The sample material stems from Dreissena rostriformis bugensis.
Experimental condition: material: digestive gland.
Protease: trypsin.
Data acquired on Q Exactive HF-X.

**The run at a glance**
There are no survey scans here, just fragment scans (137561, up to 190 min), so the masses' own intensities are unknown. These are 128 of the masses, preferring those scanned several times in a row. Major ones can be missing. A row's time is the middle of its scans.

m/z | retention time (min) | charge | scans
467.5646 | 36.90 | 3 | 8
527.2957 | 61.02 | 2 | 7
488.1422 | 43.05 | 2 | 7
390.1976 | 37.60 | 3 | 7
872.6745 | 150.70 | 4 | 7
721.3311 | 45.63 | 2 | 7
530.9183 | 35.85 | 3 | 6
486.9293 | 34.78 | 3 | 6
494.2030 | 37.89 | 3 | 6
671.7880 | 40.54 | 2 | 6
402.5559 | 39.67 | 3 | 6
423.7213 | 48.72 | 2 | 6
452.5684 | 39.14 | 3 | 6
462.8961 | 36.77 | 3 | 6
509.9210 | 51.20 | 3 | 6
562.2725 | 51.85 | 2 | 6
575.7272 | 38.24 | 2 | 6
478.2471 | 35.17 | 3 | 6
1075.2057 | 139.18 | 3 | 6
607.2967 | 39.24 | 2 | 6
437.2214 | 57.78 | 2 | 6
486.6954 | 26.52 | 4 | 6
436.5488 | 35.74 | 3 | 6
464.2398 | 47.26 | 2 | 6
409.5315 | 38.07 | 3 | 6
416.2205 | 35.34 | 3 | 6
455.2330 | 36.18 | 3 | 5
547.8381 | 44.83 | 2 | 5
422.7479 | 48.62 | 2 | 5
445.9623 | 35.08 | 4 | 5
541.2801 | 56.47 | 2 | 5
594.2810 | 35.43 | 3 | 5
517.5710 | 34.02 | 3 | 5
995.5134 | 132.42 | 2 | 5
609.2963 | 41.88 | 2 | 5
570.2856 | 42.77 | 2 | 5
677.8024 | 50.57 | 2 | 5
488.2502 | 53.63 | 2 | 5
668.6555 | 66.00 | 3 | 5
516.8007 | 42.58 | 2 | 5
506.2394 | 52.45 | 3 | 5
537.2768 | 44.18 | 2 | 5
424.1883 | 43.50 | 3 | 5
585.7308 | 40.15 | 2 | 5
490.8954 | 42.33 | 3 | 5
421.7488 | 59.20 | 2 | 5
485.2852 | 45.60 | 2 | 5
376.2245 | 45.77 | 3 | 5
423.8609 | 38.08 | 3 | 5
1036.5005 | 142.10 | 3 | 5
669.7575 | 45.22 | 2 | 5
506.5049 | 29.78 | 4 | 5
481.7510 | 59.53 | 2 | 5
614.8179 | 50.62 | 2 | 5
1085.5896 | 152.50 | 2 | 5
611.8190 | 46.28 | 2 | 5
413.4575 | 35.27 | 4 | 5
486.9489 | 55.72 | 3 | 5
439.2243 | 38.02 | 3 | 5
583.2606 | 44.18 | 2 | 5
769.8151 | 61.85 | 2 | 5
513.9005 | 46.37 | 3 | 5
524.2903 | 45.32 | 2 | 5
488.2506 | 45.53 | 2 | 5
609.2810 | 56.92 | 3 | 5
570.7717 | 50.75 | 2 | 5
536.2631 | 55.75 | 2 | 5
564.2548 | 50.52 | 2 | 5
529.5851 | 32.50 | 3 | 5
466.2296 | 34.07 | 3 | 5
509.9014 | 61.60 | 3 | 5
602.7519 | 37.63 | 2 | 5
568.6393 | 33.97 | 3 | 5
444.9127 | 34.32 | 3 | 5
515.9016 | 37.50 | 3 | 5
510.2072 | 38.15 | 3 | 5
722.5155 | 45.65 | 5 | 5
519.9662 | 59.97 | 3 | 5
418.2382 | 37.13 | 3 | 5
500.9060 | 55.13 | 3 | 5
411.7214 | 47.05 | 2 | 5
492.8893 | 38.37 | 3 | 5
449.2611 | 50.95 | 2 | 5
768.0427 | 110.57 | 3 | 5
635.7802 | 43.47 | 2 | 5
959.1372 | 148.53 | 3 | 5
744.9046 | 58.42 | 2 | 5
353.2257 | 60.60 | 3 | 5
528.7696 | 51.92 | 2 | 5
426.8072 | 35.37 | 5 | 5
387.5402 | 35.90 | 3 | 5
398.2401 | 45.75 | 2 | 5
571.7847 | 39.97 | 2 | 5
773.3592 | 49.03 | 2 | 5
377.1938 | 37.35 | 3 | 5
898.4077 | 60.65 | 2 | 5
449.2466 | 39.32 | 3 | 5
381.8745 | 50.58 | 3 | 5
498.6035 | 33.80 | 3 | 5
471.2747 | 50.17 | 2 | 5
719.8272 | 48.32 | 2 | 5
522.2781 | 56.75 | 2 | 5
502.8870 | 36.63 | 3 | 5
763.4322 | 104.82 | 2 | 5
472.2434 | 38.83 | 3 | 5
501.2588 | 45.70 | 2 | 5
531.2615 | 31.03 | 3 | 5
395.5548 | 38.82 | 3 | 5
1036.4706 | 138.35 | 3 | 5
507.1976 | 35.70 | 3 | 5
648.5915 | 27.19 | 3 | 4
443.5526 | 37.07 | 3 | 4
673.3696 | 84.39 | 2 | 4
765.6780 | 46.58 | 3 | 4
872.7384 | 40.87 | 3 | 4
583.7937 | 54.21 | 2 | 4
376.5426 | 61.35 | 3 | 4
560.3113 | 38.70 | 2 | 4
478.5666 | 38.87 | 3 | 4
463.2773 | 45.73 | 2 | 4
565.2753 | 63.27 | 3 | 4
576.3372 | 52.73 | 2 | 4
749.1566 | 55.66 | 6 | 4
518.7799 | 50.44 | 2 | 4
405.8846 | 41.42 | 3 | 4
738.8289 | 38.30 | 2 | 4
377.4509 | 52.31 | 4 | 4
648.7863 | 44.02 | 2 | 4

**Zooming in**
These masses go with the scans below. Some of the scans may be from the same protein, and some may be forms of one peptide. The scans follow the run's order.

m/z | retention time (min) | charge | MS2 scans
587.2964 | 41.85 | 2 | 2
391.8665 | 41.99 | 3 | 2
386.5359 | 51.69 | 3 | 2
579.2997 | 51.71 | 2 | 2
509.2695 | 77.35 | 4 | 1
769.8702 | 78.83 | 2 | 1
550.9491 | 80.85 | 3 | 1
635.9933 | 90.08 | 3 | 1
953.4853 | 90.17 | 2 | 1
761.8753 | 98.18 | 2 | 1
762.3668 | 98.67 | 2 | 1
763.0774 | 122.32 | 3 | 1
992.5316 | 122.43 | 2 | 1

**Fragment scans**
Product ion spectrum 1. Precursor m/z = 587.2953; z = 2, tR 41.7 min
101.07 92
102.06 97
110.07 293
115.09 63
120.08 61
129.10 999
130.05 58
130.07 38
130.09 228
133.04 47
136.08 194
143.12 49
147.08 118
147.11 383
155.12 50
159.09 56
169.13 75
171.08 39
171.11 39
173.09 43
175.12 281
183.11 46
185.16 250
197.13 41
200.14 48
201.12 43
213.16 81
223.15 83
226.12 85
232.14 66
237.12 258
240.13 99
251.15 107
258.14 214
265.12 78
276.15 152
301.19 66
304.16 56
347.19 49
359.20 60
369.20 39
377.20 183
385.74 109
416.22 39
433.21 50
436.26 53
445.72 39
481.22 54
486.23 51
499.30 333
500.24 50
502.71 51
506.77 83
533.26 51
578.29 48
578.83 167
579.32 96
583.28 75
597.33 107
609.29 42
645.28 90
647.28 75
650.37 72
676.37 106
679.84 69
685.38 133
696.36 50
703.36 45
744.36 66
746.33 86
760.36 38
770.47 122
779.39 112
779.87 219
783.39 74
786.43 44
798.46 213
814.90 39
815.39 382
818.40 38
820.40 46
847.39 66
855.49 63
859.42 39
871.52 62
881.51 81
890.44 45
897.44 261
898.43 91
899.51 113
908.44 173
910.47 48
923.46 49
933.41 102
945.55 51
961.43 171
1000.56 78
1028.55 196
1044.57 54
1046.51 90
Sequence: IVNSLM[+15.9949]MHGR
Assignment confidence: good
From: Uncharacterized protein (DPMN_147786, A0A9D4J0X8, Dreissena polymorpha)
Fragment assignments: y1 175.12, y2 232.14, y3 369.20, y4 500.24, y5 647.28, y6 760.36, y7 847.39, y8 961.43, y8 2+ 481.22, b2 213.16, y5-CH4SO 583.28, y6-CH4SO 696.36, y8-CH4SO 897.44, a2 185.16, p-H2O 2+ 578.29, H immonium 110.07
Likely interfering peptide: KLDDAVADAEK (2+, m/z 587.80): y1 147.11, y2 276.15, y3 347.19, y5 533.26, y7 703.36, y8 818.40, y9 933.41

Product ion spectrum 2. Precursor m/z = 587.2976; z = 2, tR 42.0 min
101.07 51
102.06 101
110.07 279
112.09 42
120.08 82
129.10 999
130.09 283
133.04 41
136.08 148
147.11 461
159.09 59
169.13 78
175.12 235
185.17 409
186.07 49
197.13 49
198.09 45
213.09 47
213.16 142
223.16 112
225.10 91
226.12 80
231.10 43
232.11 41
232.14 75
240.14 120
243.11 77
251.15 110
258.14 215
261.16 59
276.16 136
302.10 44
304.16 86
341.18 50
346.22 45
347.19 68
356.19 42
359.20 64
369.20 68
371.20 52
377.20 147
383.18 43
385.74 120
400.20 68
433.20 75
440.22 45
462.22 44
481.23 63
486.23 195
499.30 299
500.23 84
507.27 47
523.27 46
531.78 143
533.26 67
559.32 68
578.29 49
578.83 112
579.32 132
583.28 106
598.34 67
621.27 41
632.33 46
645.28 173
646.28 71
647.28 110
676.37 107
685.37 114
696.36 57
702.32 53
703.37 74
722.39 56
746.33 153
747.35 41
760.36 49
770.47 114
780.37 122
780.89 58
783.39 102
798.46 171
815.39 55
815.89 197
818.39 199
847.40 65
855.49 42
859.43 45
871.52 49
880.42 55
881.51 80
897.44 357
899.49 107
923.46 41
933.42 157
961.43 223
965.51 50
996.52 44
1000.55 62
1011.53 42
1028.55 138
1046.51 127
The same precursor as scan 1 and at about the same time. The peaks in common include scan 1's y2, y3, y4, y5, y6, y7, y8 and y8 2+.
Sequence: IVNSLM[+15.9949]MHGR
Assignment confidence: fair
Close rivals: IVNSLMM[+15.9949]HGR (speculative)
Same sequence; the site is what is uncertain.
From: Uncharacterized protein (DPMN_147786, A0A9D4J0X8, Dreissena polymorpha)
Fragment assignments for the leading candidate: y1 175.12, y2 232.14, y3 369.20, y4 500.23, y5 647.28, y6 760.36, y7 847.40, y8 961.43, y8 2+ 481.23, b2 213.16, y5-CH4SO 583.28, y6-CH4SO 696.36, y7-CH4SO 783.39, y8-CH4SO 897.44, a2 185.17, p-H2O 2+ 578.29, H immonium 110.07, R-NH3 immonium 112.09
Likely interfering peptide: KLDDAVADAEK (2+, m/z 587.80): y1 147.11, y2 276.16, y3 347.19, y4 462.22, y5 533.26, y6 632.33, y7 703.37, y8 818.39, y9 933.42, y10 1046.51

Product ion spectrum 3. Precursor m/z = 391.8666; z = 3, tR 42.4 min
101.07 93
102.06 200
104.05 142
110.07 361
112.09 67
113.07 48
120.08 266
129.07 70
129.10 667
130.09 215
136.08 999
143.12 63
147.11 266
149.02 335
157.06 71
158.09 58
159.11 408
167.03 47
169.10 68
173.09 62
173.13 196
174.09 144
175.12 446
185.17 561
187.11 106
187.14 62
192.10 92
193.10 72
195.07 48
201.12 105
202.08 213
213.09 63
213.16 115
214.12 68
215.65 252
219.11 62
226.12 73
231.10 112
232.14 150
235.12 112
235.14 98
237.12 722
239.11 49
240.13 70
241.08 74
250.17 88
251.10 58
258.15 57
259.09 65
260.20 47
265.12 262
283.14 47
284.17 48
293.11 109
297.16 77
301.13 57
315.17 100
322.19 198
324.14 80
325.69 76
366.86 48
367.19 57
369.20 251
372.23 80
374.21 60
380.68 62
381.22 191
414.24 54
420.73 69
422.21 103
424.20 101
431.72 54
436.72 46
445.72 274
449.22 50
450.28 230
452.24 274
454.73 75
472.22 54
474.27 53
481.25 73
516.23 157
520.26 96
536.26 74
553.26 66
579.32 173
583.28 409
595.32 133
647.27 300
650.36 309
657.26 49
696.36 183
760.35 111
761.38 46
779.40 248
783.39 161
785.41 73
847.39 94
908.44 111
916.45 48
The same neutral mass as scan 1, in a different charge state. A modification may sit on another residue here, which would move the fragments between the two sites. The peaks in common include scan 1's b2, y1, y2, y3, y5, y6 and y7.
Sequence: IVNSLMM[+15.9949]HGR
Assignment confidence: firm
From: Uncharacterized protein (DPMN_147786, A0A9D4J0X8, Dreissena polymorpha)
Fragment assignments: y1 175.12, y2 232.14, y3 369.20, y4 516.23, y5 647.27, y5 2+ 324.14, y6 760.35, y6 2+ 380.68, y7 847.39, y7 2+ 424.20, b2 213.16, y1-NH3 158.09, y4-CH4SO 452.24, y5-CH4SO 583.28, y6-CH4SO 696.36, y7-CH4SO 783.39, y8-H2O 2+ 472.22, a2 185.17, NSL-H2O internal 297.16, NSL internal 315.17, M immonium 104.05, H immonium 110.07, R-NH3 immonium 112.09

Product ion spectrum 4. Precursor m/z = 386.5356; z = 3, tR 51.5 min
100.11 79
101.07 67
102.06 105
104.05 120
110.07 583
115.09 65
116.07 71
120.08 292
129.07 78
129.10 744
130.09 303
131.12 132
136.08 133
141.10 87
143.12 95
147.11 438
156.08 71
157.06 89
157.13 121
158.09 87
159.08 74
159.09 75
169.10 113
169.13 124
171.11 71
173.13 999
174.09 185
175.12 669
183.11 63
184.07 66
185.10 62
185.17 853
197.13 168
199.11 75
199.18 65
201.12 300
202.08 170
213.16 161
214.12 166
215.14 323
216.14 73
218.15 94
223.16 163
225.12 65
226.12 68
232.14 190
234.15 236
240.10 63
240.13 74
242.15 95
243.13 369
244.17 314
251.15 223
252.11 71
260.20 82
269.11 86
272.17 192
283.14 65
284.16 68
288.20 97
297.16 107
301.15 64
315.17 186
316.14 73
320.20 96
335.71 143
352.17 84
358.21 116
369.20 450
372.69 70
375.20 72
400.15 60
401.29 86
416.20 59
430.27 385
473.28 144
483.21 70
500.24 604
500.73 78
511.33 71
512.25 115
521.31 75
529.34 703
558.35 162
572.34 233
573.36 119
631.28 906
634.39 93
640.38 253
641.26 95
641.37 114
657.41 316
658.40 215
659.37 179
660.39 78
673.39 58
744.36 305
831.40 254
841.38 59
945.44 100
Relative to scan 1, this peptide measures about 15.99 Da lighter. The peaks in common include scan 1's b2, y1, y2, y3 and y4. Shifted by that mass: scan 1's y5 to 631.28, y6 to 744.36, y7 to 831.40, y8 to 945.44.
Sequence: IVNSLMMHGR
Assignment confidence: firm
From: Uncharacterized protein (DPMN_147786, A0A9D4J0X8, Dreissena polymorpha)
Fragment assignments: y1 175.12, y2 232.14, y3 369.20, y3 2+ 185.10, y4 500.24, y5 631.28, y5 2+ 316.14, y6 744.36, y6 2+ 372.69, y7 831.40, y7 2+ 416.20, y8 945.44, b2 213.16, y1-NH3 158.09, y3-NH3 352.17, y4-NH3 483.21, a2 185.17, VNS-H2O internal 283.14, NSL-H2O internal 297.16, VNS internal 301.15, NSL internal 315.17, MMH internal 400.15, M immonium 104.05, H immonium 110.07

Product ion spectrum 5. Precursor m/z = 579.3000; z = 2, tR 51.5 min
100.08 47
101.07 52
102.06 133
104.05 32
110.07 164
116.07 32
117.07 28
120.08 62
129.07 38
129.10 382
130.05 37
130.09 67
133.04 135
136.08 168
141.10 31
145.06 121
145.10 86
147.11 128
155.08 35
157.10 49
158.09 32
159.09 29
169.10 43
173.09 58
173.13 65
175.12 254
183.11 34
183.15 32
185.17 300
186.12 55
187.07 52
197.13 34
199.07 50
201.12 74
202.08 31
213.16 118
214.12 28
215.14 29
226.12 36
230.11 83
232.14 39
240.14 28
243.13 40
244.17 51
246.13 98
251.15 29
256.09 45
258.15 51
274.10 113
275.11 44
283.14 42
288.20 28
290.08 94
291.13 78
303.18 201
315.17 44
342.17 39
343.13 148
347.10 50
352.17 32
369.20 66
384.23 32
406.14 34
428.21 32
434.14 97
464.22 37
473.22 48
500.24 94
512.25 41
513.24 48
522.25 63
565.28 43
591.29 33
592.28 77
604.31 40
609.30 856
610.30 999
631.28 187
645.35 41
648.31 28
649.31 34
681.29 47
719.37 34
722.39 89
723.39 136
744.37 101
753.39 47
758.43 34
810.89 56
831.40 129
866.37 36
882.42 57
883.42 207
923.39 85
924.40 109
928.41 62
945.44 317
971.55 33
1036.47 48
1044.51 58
Same neutral mass as scan 4, at another charge and at about the same time. Recurring here: scan 4's y1, y2, y3, y4, y5, y6, y7 and y8.
Sequence: IVNSLMMHGR
Assignment confidence: firm
From: Uncharacterized protein (DPMN_147786, A0A9D4J0X8, Dreissena polymorpha)
Fragment assignments: y1 175.12, y2 232.14, y3 369.20, y4 500.24, y5 631.28, y6 744.37, y7 831.40, y8 945.44, y8 2+ 473.22, y9 1044.51, b2 213.16, y1-NH3 158.09, y3-NH3 352.17, y8-NH3 928.41, y8-H2O 2+ 464.22, a2 185.17, NSL internal 315.17, M immonium 104.05, H immonium 110.07

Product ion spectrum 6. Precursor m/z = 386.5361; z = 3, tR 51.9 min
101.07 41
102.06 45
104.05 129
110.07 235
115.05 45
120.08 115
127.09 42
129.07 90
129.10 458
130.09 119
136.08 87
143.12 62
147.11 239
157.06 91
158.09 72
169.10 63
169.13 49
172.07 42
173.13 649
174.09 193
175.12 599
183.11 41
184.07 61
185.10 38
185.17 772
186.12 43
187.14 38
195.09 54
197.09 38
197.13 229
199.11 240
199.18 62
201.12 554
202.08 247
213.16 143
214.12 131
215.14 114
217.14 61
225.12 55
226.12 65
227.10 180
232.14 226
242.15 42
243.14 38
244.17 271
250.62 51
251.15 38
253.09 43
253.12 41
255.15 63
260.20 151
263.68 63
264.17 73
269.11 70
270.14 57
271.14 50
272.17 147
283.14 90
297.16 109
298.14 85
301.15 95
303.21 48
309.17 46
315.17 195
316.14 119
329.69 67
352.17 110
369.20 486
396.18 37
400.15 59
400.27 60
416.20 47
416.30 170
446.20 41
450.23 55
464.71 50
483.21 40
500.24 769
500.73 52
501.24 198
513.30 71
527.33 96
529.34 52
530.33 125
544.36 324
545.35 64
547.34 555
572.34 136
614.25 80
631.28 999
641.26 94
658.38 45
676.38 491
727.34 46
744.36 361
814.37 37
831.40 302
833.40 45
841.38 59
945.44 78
Same neutral mass as scan 5, at another charge and at about the same time. Recurring here: that scan's y1, y2, y3, y4, y5, y6, y7 and y8.
Sequence: IVNSLMMHGR
Assignment confidence: firm
From: Uncharacterized protein (DPMN_147786, A0A9D4J0X8, Dreissena polymorpha)
Fragment assignments: y1 175.12, y2 232.14, y3 369.20, y3 2+ 185.10, y4 500.24, y4 2+ 250.62, y5 631.28, y5 2+ 316.14, y6 744.36, y7 831.40, y7 2+ 416.20, y8 945.44, b2 213.16, y1-NH3 158.09, y3-NH3 352.17, y4-NH3 483.21, y5-NH3 614.25, y6-NH3 727.34, y7-NH3 814.37, y8-NH3 2+ 464.71, a2 185.17, VNS-H2O internal 283.14, NSL-H2O internal 297.16, VNS internal 301.15, NSL internal 315.17, MMH internal 400.15, NSLM internal 446.20, M immonium 104.05, H immonium 110.07

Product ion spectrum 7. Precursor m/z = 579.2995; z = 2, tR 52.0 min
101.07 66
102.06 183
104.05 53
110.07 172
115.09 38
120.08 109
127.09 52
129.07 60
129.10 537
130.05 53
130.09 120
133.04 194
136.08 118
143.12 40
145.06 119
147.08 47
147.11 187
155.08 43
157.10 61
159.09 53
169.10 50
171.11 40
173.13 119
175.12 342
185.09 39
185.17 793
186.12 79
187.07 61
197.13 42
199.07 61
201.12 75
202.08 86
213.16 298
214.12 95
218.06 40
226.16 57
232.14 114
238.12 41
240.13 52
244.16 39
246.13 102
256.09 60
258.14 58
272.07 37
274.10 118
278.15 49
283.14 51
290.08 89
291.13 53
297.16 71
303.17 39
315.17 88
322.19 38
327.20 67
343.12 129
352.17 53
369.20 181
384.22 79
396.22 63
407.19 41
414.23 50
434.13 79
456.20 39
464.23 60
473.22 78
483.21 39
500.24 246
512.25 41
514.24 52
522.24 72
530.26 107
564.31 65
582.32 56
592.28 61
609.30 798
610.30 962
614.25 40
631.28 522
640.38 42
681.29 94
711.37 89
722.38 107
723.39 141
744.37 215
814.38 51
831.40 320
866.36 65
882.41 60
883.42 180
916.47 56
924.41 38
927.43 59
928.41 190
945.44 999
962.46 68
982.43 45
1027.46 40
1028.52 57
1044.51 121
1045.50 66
The same neutral mass as scan 4, at another charge. The peaks in common include scan 4's y1, y2, y3, y4, y5, y6, y7 and y8.
Sequence: IVNSLMMHGR
Assignment confidence: firm
From: Uncharacterized protein (DPMN_147786, A0A9D4J0X8, Dreissena polymorpha)
Fragment assignments: y1 175.12, y2 232.14, y3 369.20, y4 500.24, y5 631.28, y6 744.37, y7 831.40, y8 945.44, y8 2+ 473.22, y9 1044.51, b2 213.16, b3 327.20, b4 414.23, y3-NH3 352.17, y4-NH3 483.21, y5-NH3 614.25, y7-NH3 814.38, y7-H2O 2+ 407.19, y8-H2O 927.43, y8-NH3 928.41, y9-NH3 2+ 514.24, b4-H2O 396.22, a2 185.17, SL-CO internal 173.13, VN-CO internal 186.12, SL internal 201.12, NS internal 202.08, VN internal 214.12, NSL-H2O internal 297.16, NSL internal 315.17, M immonium 104.05, H immonium 110.07
Likely interfering peptide: KPSAPTEC[+57.0215]GQGC[+57.0215]WMK (3+, m/z 579.59): y1 147.11, b2 226.16, y2 278.15, b4 384.22, b6 582.32, y5 681.29, b7 711.37, y7 866.36

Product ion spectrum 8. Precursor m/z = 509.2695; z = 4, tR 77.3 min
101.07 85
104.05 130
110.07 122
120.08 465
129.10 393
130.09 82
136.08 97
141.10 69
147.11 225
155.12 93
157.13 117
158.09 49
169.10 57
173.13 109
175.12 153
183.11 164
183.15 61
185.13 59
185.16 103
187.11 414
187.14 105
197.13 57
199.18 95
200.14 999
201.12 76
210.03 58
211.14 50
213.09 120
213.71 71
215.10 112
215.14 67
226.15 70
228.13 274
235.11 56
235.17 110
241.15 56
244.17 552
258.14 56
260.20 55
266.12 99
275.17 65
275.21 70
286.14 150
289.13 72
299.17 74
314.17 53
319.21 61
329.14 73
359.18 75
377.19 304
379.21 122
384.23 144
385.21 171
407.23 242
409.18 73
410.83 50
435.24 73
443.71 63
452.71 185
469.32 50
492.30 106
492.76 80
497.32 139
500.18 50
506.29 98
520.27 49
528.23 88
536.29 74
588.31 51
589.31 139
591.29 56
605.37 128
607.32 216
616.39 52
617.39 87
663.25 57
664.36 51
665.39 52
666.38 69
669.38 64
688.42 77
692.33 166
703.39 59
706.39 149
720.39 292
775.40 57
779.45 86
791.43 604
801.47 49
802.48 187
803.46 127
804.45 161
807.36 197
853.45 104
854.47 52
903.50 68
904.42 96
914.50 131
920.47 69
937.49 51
Sequence: LNRLPAGGVGDMFVATC[+57.0215]KK
Assignment confidence: firm
From: Large ribosomal subunit protein uL14 (DPMN_058210, A0A9D4C1P8, Dreissena polymorpha)
Fragment assignments: y1 147.11, y2 275.21, y3 435.24, y4 536.29, y5 607.32, y6 706.39, y7 853.45, y8 2+ 492.76, b2 228.13, b3 384.23, b4 497.32, b8 779.45, y1-H2O 129.10, y1-NH3 130.09, y5-H2O 589.31, a2 200.14, a4 469.32, GVGD internal 329.14, M immonium 104.05, F immonium 120.08

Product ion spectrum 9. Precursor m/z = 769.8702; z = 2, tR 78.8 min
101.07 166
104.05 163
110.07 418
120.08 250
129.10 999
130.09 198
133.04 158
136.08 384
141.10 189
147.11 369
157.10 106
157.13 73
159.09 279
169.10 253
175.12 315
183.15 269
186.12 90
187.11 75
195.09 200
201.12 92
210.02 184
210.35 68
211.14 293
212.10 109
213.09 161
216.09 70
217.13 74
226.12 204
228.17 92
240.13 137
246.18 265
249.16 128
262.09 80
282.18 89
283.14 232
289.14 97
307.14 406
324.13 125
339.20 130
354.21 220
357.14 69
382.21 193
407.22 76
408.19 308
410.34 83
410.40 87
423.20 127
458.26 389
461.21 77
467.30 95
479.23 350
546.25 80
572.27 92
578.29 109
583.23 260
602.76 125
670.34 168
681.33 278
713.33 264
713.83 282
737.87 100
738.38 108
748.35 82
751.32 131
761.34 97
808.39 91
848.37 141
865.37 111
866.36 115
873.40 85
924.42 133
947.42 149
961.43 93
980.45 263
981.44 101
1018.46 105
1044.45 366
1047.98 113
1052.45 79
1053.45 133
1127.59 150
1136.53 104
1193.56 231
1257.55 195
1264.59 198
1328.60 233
Sequence: LPAGGVGDM[+15.9949]FVATC[+57.0215]K
Assignment confidence: firm
From: Large ribosomal subunit protein uL14 (DPMN_058210, A0A9D4C1P8, Dreissena polymorpha)
Fragment assignments: y1 147.11, y2 307.14, y3 408.19, y4 479.23, y5 578.29, y9 1044.45, y12 1257.55, y13 1328.60, y14 2+ 713.33, b2 211.14, b3 282.18, b4 339.20, b10 961.43, y1-H2O 129.10, y1-NH3 130.09, y4-H2O 461.21, y9-CH4SO 980.45, y11-CH4SO 1136.53, y12-CH4SO 1193.56, y14-CH4SO 2+ 681.33, a2 183.15, p-CH4SO 2+ 737.87, PAG internal 226.12, PAGG internal 283.14, PAGGV internal 382.21, M immonium 104.05, F immonium 120.08, C(cam) immonium 133.04, y14 2+ M+1 713.83, p-CH4SO 2+ M+1 738.38

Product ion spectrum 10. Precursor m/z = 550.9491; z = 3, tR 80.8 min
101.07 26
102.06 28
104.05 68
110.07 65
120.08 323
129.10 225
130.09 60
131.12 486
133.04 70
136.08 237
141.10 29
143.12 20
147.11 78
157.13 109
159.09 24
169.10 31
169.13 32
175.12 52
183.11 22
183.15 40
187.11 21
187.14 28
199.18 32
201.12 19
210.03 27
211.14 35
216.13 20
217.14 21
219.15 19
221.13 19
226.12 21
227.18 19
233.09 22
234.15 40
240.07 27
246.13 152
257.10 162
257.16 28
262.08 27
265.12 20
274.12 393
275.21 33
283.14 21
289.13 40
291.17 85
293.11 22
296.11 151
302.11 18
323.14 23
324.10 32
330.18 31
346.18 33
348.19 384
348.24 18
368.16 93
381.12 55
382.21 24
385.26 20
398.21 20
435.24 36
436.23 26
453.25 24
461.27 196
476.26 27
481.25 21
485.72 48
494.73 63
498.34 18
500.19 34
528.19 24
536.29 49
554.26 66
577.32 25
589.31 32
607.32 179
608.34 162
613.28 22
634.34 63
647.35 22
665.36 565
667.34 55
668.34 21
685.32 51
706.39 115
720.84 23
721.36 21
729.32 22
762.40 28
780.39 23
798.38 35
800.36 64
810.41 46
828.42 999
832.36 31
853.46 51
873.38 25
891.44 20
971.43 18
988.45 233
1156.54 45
Against scan 8, the neutral mass is about 383.22 Da lighter. The peaks in common include that scan's y1, y2, y3, y5, y6 and y7.
Sequence: LPAGGVGDMFVATC[+57.0215]KK
Assignment confidence: firm
From: Large ribosomal subunit protein uL14 (DPMN_058210, A0A9D4C1P8, Dreissena polymorpha)
Fragment assignments: y1 147.11, y2 275.21, y3 435.24, y5 607.32, y6 706.39, y7 853.46, y10 1156.54, b2 211.14, b8 667.34, b9 798.38, y1-H2O 129.10, y1-NH3 130.09, y5-H2O 589.31, a2 183.15, M immonium 104.05, F immonium 120.08, C(cam) immonium 133.04
Likely interfering peptide: LC[+57.0215]YGFIGGSK (2+, m/z 551.28): y2 234.15, b2 274.12, y3 291.17, y4 348.19, y5 461.27, y6 608.34, y7 665.36, y8 828.42, y9 988.45

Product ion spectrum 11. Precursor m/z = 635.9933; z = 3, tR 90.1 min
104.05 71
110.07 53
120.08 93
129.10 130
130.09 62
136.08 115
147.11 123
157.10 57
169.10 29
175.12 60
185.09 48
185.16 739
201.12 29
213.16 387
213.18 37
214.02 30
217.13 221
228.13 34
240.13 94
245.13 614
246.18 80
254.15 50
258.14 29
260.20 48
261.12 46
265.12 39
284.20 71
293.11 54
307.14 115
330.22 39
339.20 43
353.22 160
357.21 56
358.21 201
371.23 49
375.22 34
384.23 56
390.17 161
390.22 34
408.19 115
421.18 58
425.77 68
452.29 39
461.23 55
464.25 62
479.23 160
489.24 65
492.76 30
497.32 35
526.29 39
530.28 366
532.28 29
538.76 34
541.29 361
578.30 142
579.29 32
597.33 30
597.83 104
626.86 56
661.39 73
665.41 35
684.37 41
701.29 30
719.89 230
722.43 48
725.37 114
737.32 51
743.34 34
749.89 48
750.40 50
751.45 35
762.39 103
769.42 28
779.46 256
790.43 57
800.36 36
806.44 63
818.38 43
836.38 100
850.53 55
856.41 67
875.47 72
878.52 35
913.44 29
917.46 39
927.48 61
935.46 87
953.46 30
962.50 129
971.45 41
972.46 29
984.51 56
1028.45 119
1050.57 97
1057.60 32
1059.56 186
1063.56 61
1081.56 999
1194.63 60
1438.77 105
Against scan 8, the neutral mass is about 128.09 Da lighter. Shared peaks include scan 8's b2, b3, b4, b8 and y1. Shifted by that mass: scan 8's y3 to 307.14 (y2 here), y4 to 408.19 (y3 here), y5 to 479.23 (y4 here), y6 to 578.30 (y5 here), y7 to 725.37 (y6 here).
Sequence: LNRLPAGGVGDMFVATC[+57.0215]K
Assignment confidence: firm
From: Large ribosomal subunit protein uL14 (DPMN_058210, A0A9D4C1P8, Dreissena polymorpha)
Fragment assignments: y1 147.11, y2 307.14, y3 408.19, y4 479.23, y5 578.30, y6 725.37, y7 856.41, y9 1028.45, b2 228.13, b3 384.23, b4 497.32, b6 665.41, b7 722.43, b8 779.46, b9 878.52, b11 1050.57, b15 2+ 749.89, y1-H2O 129.10, y1-NH3 130.09, a9 850.53, M immonium 104.05, F immonium 120.08, b15 2+ M+1 750.40

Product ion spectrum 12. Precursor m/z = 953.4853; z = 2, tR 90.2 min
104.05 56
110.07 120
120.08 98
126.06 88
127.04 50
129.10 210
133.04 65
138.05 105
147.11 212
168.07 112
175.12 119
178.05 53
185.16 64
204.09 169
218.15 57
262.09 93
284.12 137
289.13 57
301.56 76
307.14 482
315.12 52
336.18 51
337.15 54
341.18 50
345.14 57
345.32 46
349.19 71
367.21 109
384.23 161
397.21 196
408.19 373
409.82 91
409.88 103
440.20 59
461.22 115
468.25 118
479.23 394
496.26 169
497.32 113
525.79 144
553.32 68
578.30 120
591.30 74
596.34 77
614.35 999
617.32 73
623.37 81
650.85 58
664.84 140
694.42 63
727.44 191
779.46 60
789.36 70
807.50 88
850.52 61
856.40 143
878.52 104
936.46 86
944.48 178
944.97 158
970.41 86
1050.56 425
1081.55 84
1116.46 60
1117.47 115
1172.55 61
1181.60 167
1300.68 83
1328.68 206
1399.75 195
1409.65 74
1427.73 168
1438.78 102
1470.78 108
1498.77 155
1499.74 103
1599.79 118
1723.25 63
Same neutral mass as scan 11, at another charge and at about the same time. Shared peaks include scan 11's b9, b11, y1, y2, y3, y4, y5 and y7.
Sequence: LNRLPAGGVGDMFVATC[+57.0215]K
Assignment confidence: firm
From: Large ribosomal subunit protein uL14 (DPMN_058210, A0A9D4C1P8, Dreissena polymorpha)
Fragment assignments: y1 147.11, y2 307.14, y3 408.19, y4 479.23, y5 578.30, y7 856.40, y14 1409.65, b3 384.23, b4 497.32, b8 779.46, b9 878.52, b11 1050.56, b11 2+ 525.79, b12 1181.60, b12 2+ 591.30, b13 1328.68, b13 2+ 664.84, b14 1427.73, b15 1498.77, y1-H2O 129.10, y2-H2O 289.13, y4-H2O 461.22, b3-NH3 367.21, a9 850.52, a13 1300.68, a14 1399.75, a15 1470.78, p-H2O 2+ 944.48, p-NH3 2+ 944.97, TC[+57.0215] internal 262.09, M immonium 104.05, F immonium 120.08, C(cam) immonium 133.04

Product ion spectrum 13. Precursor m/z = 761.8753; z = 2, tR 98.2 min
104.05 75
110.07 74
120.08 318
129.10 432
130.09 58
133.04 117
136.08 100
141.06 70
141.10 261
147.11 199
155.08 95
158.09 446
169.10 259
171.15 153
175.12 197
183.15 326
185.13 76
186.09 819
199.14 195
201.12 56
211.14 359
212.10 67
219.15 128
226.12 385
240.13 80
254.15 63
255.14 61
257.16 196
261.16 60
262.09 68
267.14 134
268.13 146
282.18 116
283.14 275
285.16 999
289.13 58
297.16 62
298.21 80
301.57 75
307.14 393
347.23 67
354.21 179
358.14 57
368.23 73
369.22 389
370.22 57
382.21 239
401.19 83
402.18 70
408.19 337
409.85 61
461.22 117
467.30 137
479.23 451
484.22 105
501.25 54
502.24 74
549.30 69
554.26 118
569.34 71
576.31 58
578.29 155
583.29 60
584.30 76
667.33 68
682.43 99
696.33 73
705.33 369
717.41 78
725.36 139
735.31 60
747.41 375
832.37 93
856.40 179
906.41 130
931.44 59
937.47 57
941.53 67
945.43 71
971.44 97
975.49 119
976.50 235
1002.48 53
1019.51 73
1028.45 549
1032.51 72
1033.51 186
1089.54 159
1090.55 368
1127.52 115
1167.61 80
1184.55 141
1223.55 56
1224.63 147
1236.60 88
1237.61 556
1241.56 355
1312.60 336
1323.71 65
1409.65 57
Compared with scan 9, this peptide measures about 15.99 Da lighter. Shared peaks include scan 9's b2, b3, y1, y2, y3, y4 and y5. Shifted by that mass, divided by the ion's charge: that scan's b10 to 945.43, y9 to 1028.45, y12 to 1241.56, y13 to 1312.60, y14 2+ to 705.33.
Sequence: LPAGGVGDMFVATC[+57.0215]K
Assignment confidence: firm
From: Large ribosomal subunit protein uL14 (DPMN_058210, A0A9D4C1P8, Dreissena polymorpha)
Fragment assignments: y1 147.11, y2 307.14, y3 408.19, y4 479.23, y5 578.29, y6 725.36, y7 856.40, y8 971.44, y9 1028.45, y10 1127.52, y11 1184.55, y12 1241.56, y13 1312.60, y14 1409.65, y14 2+ 705.33, b2 211.14, b3 282.18, b8 667.33, b10 945.43, y1-H2O 129.10, y1-NH3 130.09, y2-H2O 289.13, y4-H2O 461.22, y12-H2O 1223.55, y14-H2O 2+ 696.33, a2 183.15, AGG internal 186.09, PAG internal 226.12, PAGG internal 283.14, AGGV internal 285.16, PAGGV internal 382.21, M immonium 104.05, F immonium 120.08, C(cam) immonium 133.04
Likely interfering peptide: VVVGPEQMITVPPR (2+, m/z 761.43): y1 175.12, b2 199.14, b3 298.21, y3 369.22, y5 569.34, y8 941.53, y12 1323.71

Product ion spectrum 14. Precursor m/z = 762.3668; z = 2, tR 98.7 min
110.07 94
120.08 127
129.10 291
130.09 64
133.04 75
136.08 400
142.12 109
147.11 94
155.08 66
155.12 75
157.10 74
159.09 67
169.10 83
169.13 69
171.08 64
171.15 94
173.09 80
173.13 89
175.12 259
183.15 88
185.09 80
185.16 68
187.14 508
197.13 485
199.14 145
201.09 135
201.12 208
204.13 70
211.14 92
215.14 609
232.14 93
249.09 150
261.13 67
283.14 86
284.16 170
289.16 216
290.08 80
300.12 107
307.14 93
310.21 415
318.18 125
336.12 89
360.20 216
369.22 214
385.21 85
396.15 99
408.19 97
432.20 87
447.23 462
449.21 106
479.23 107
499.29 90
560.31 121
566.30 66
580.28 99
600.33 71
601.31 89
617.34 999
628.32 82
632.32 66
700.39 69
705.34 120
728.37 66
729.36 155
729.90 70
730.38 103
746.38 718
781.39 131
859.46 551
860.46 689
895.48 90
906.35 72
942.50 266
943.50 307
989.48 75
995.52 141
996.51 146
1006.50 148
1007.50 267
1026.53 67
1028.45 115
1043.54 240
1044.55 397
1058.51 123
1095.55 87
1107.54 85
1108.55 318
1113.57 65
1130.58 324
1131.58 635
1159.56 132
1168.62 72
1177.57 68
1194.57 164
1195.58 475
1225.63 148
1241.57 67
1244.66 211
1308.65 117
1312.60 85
Sequence: LPAGGVGDMFVATC[+57.0215]K picked at isotope +1
Assignment confidence: fair
From: Large ribosomal subunit protein uL14 (DPMN_058210, A0A9D4C1P8, Dreissena polymorpha), if the peptide is right
Fragment assignments: y1 147.11, y2 307.14, y3 408.19, y4 479.23, y9 1028.45, y12 1241.57, y13 1312.60, y14 2+ 705.34, b2 211.14, y1-H2O 129.10, y1-NH3 130.09, a2 183.15, F immonium 120.08, C(cam) immonium 133.04

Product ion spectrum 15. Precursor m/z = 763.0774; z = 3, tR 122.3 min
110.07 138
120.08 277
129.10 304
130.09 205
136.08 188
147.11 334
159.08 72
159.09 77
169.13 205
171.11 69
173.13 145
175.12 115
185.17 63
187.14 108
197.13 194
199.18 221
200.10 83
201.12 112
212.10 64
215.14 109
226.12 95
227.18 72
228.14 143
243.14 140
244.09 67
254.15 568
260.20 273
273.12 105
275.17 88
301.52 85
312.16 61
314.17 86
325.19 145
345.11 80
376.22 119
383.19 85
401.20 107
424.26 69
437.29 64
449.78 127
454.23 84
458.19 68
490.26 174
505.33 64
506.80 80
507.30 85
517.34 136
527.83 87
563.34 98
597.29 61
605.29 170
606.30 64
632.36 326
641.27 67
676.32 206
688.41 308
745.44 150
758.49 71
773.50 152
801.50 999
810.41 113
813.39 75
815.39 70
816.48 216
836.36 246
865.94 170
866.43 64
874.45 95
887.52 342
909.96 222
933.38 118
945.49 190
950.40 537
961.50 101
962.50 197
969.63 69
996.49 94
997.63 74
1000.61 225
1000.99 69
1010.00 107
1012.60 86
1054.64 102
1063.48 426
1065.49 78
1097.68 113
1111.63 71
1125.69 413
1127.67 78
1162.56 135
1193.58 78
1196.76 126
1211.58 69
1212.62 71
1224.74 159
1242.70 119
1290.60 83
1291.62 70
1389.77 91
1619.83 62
Sequence: FRVTLALPVGAVINC[+57.0215]ADNTGAK
Assignment confidence: firm
From: Large ribosomal subunit protein uL14 (DPMN_058210, A0A9D4C1P8, Dreissena polymorpha)
Fragment assignments: y1 147.11, y3 275.17, y4 376.22, y5 490.26, y6 605.29, y7 676.32, y8 836.36, y9 950.40, y10 1063.48, y11 1162.56, y13 1290.60, b6 688.41, b7 801.50, b8 2+ 449.78, b9 997.63, b10 1054.64, b10 2+ 527.83, b11 1125.69, b11 2+ 563.34, b12 1224.74, y1-H2O 129.10, y1-NH3 130.09, y2-NH3 201.12, y9-NH3 933.38, a7 773.50, a9 969.63, a11 1097.68, a12 1196.76, VGA internal 228.14, PVG internal 254.15, NTG internal 273.12, PVGA internal 325.19, PVGAV internal 424.26, F immonium 120.08

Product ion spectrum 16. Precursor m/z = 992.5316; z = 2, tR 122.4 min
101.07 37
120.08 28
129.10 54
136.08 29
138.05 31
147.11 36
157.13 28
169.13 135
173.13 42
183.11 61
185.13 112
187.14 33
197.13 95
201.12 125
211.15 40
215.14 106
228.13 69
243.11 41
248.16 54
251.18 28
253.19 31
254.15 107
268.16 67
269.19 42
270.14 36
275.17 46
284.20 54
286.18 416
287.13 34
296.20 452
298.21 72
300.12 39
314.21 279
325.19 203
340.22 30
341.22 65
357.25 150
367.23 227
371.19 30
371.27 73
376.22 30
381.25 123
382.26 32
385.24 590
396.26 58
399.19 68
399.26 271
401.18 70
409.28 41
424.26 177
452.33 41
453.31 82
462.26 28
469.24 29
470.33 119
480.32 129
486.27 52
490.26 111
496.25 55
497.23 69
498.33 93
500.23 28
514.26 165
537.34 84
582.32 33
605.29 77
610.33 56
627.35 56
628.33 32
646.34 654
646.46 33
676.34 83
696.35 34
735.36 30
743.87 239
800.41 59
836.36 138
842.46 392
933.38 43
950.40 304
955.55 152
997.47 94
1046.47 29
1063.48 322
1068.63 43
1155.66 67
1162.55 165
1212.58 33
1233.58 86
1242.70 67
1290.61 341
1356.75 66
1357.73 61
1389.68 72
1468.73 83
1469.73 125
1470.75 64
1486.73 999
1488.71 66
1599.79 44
Compared with scan 15, the neutral mass is about 303.16 Da lighter. Shared peaks include scan 15's y4, y5, y6, y8, y9, y10, y11 and y13. Shifted by that mass: that scan's b6 to 385.24 (b4 here), b7 to 498.33 (b5 here).
Sequence: VTLALPVGAVINC[+57.0215]ADNTGAK
Assignment confidence: firm
From: Large ribosomal subunit protein uL14 (DPMN_058210, A0A9D4C1P8, Dreissena polymorpha)
Fragment assignments: y1 147.11, y3 275.17, y4 376.22, y5 490.26, y6 605.29, y8 836.36, y9 950.40, y10 1063.48, y11 1162.55, y12 1233.58, y13 1290.61, y14 1389.68, y15 1486.73, y15 2+ 743.87, y16 2+ 800.41, b2 201.12, b3 314.21, b4 385.24, b5 498.33, y1-H2O 129.10, y9-NH3 933.38, y10-NH3 1046.47, y15-H2O 1468.73, y15-NH3 2+ 735.36, b2-H2O 183.11, b3-H2O 296.20, b4-H2O 367.23, b5-H2O 480.32, a2 173.13, a4 357.25, a5 470.33, LA-CO internal 157.13, PV-CO internal 169.13, LA internal 185.13, TL-CO internal 187.14, PV internal 197.13, LP internal 211.15, TL internal 215.14, IN internal 228.13, PVG internal 254.15, TLA-H2O internal 268.16, AVI internal 284.20, TLA internal 286.18, LAL internal 298.21, PVGA internal 325.19, GAVI internal 341.22, ALPV internal 381.25, TLAL internal 399.26, PVGAV internal 424.26, PVGAVI internal 537.34, y15-H2O M+1 1469.73
Likely interfering peptide: SAQNLLNSSILPVPSDVTK (2+, m/z 992.05): y2 248.16, b3 287.13, b4 401.18, y4 462.26, b5 514.26, b6 627.35, y6 646.34, y8 842.46, y9 955.55, y10 1068.63, y11 1155.66, y12 1242.70

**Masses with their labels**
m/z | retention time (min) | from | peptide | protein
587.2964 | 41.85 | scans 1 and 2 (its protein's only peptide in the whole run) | IVNSLM[+15.9949]MHGR | Uncharacterized protein (A0A9D4J0X8) (rests on one peptide)
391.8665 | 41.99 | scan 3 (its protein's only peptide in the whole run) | IVNSLMM[+15.9949]HGR | Uncharacterized protein (A0A9D4J0X8) (rests on one peptide)
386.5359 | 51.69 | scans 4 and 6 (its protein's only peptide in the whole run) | IVNSLMMHGR | Uncharacterized protein (A0A9D4J0X8) (rests on one peptide)
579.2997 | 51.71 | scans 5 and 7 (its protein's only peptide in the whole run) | IVNSLMMHGR | Uncharacterized protein (A0A9D4J0X8) (rests on one peptide)
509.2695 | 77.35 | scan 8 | LNRLPAGGVGDMFVATC[+57.0215]KK | Large ribosomal subunit protein uL14 (A0A9D4C1P8)
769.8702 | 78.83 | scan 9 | LPAGGVGDM[+15.9949]FVATC[+57.0215]K | Large ribosomal subunit protein uL14 (A0A9D4C1P8)
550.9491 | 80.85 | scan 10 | LPAGGVGDMFVATC[+57.0215]KK | Large ribosomal subunit protein uL14 (A0A9D4C1P8)
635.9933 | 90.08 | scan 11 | LNRLPAGGVGDMFVATC[+57.0215]K | Large ribosomal subunit protein uL14 (A0A9D4C1P8)
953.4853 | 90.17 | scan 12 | LNRLPAGGVGDMFVATC[+57.0215]K | Large ribosomal subunit protein uL14 (A0A9D4C1P8)
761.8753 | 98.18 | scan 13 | LPAGGVGDMFVATC[+57.0215]K | Large ribosomal subunit protein uL14 (A0A9D4C1P8)
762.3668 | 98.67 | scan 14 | LPAGGVGDMFVATC[+57.0215]K picked at isotope +1 (uncertain) | Large ribosomal subunit protein uL14 (A0A9D4C1P8), if the peptide is right
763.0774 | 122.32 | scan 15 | FRVTLALPVGAVINC[+57.0215]ADNTGAK | Large ribosomal subunit protein uL14 (A0A9D4C1P8)
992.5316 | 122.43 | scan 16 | VTLALPVGAVINC[+57.0215]ADNTGAK | Large ribosomal subunit protein uL14 (A0A9D4C1P8)

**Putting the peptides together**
- Scans 8, 9, 10, 11, 12, 13, 15 and 16: 6 peptides of Large ribosomal subunit protein uL14 (DPMN_058210, A0A9D4C1P8, Dreissena polymorpha). These scans cover residues 14-35 and 49-67 of its 140 residues. Scan 14 may belong here too.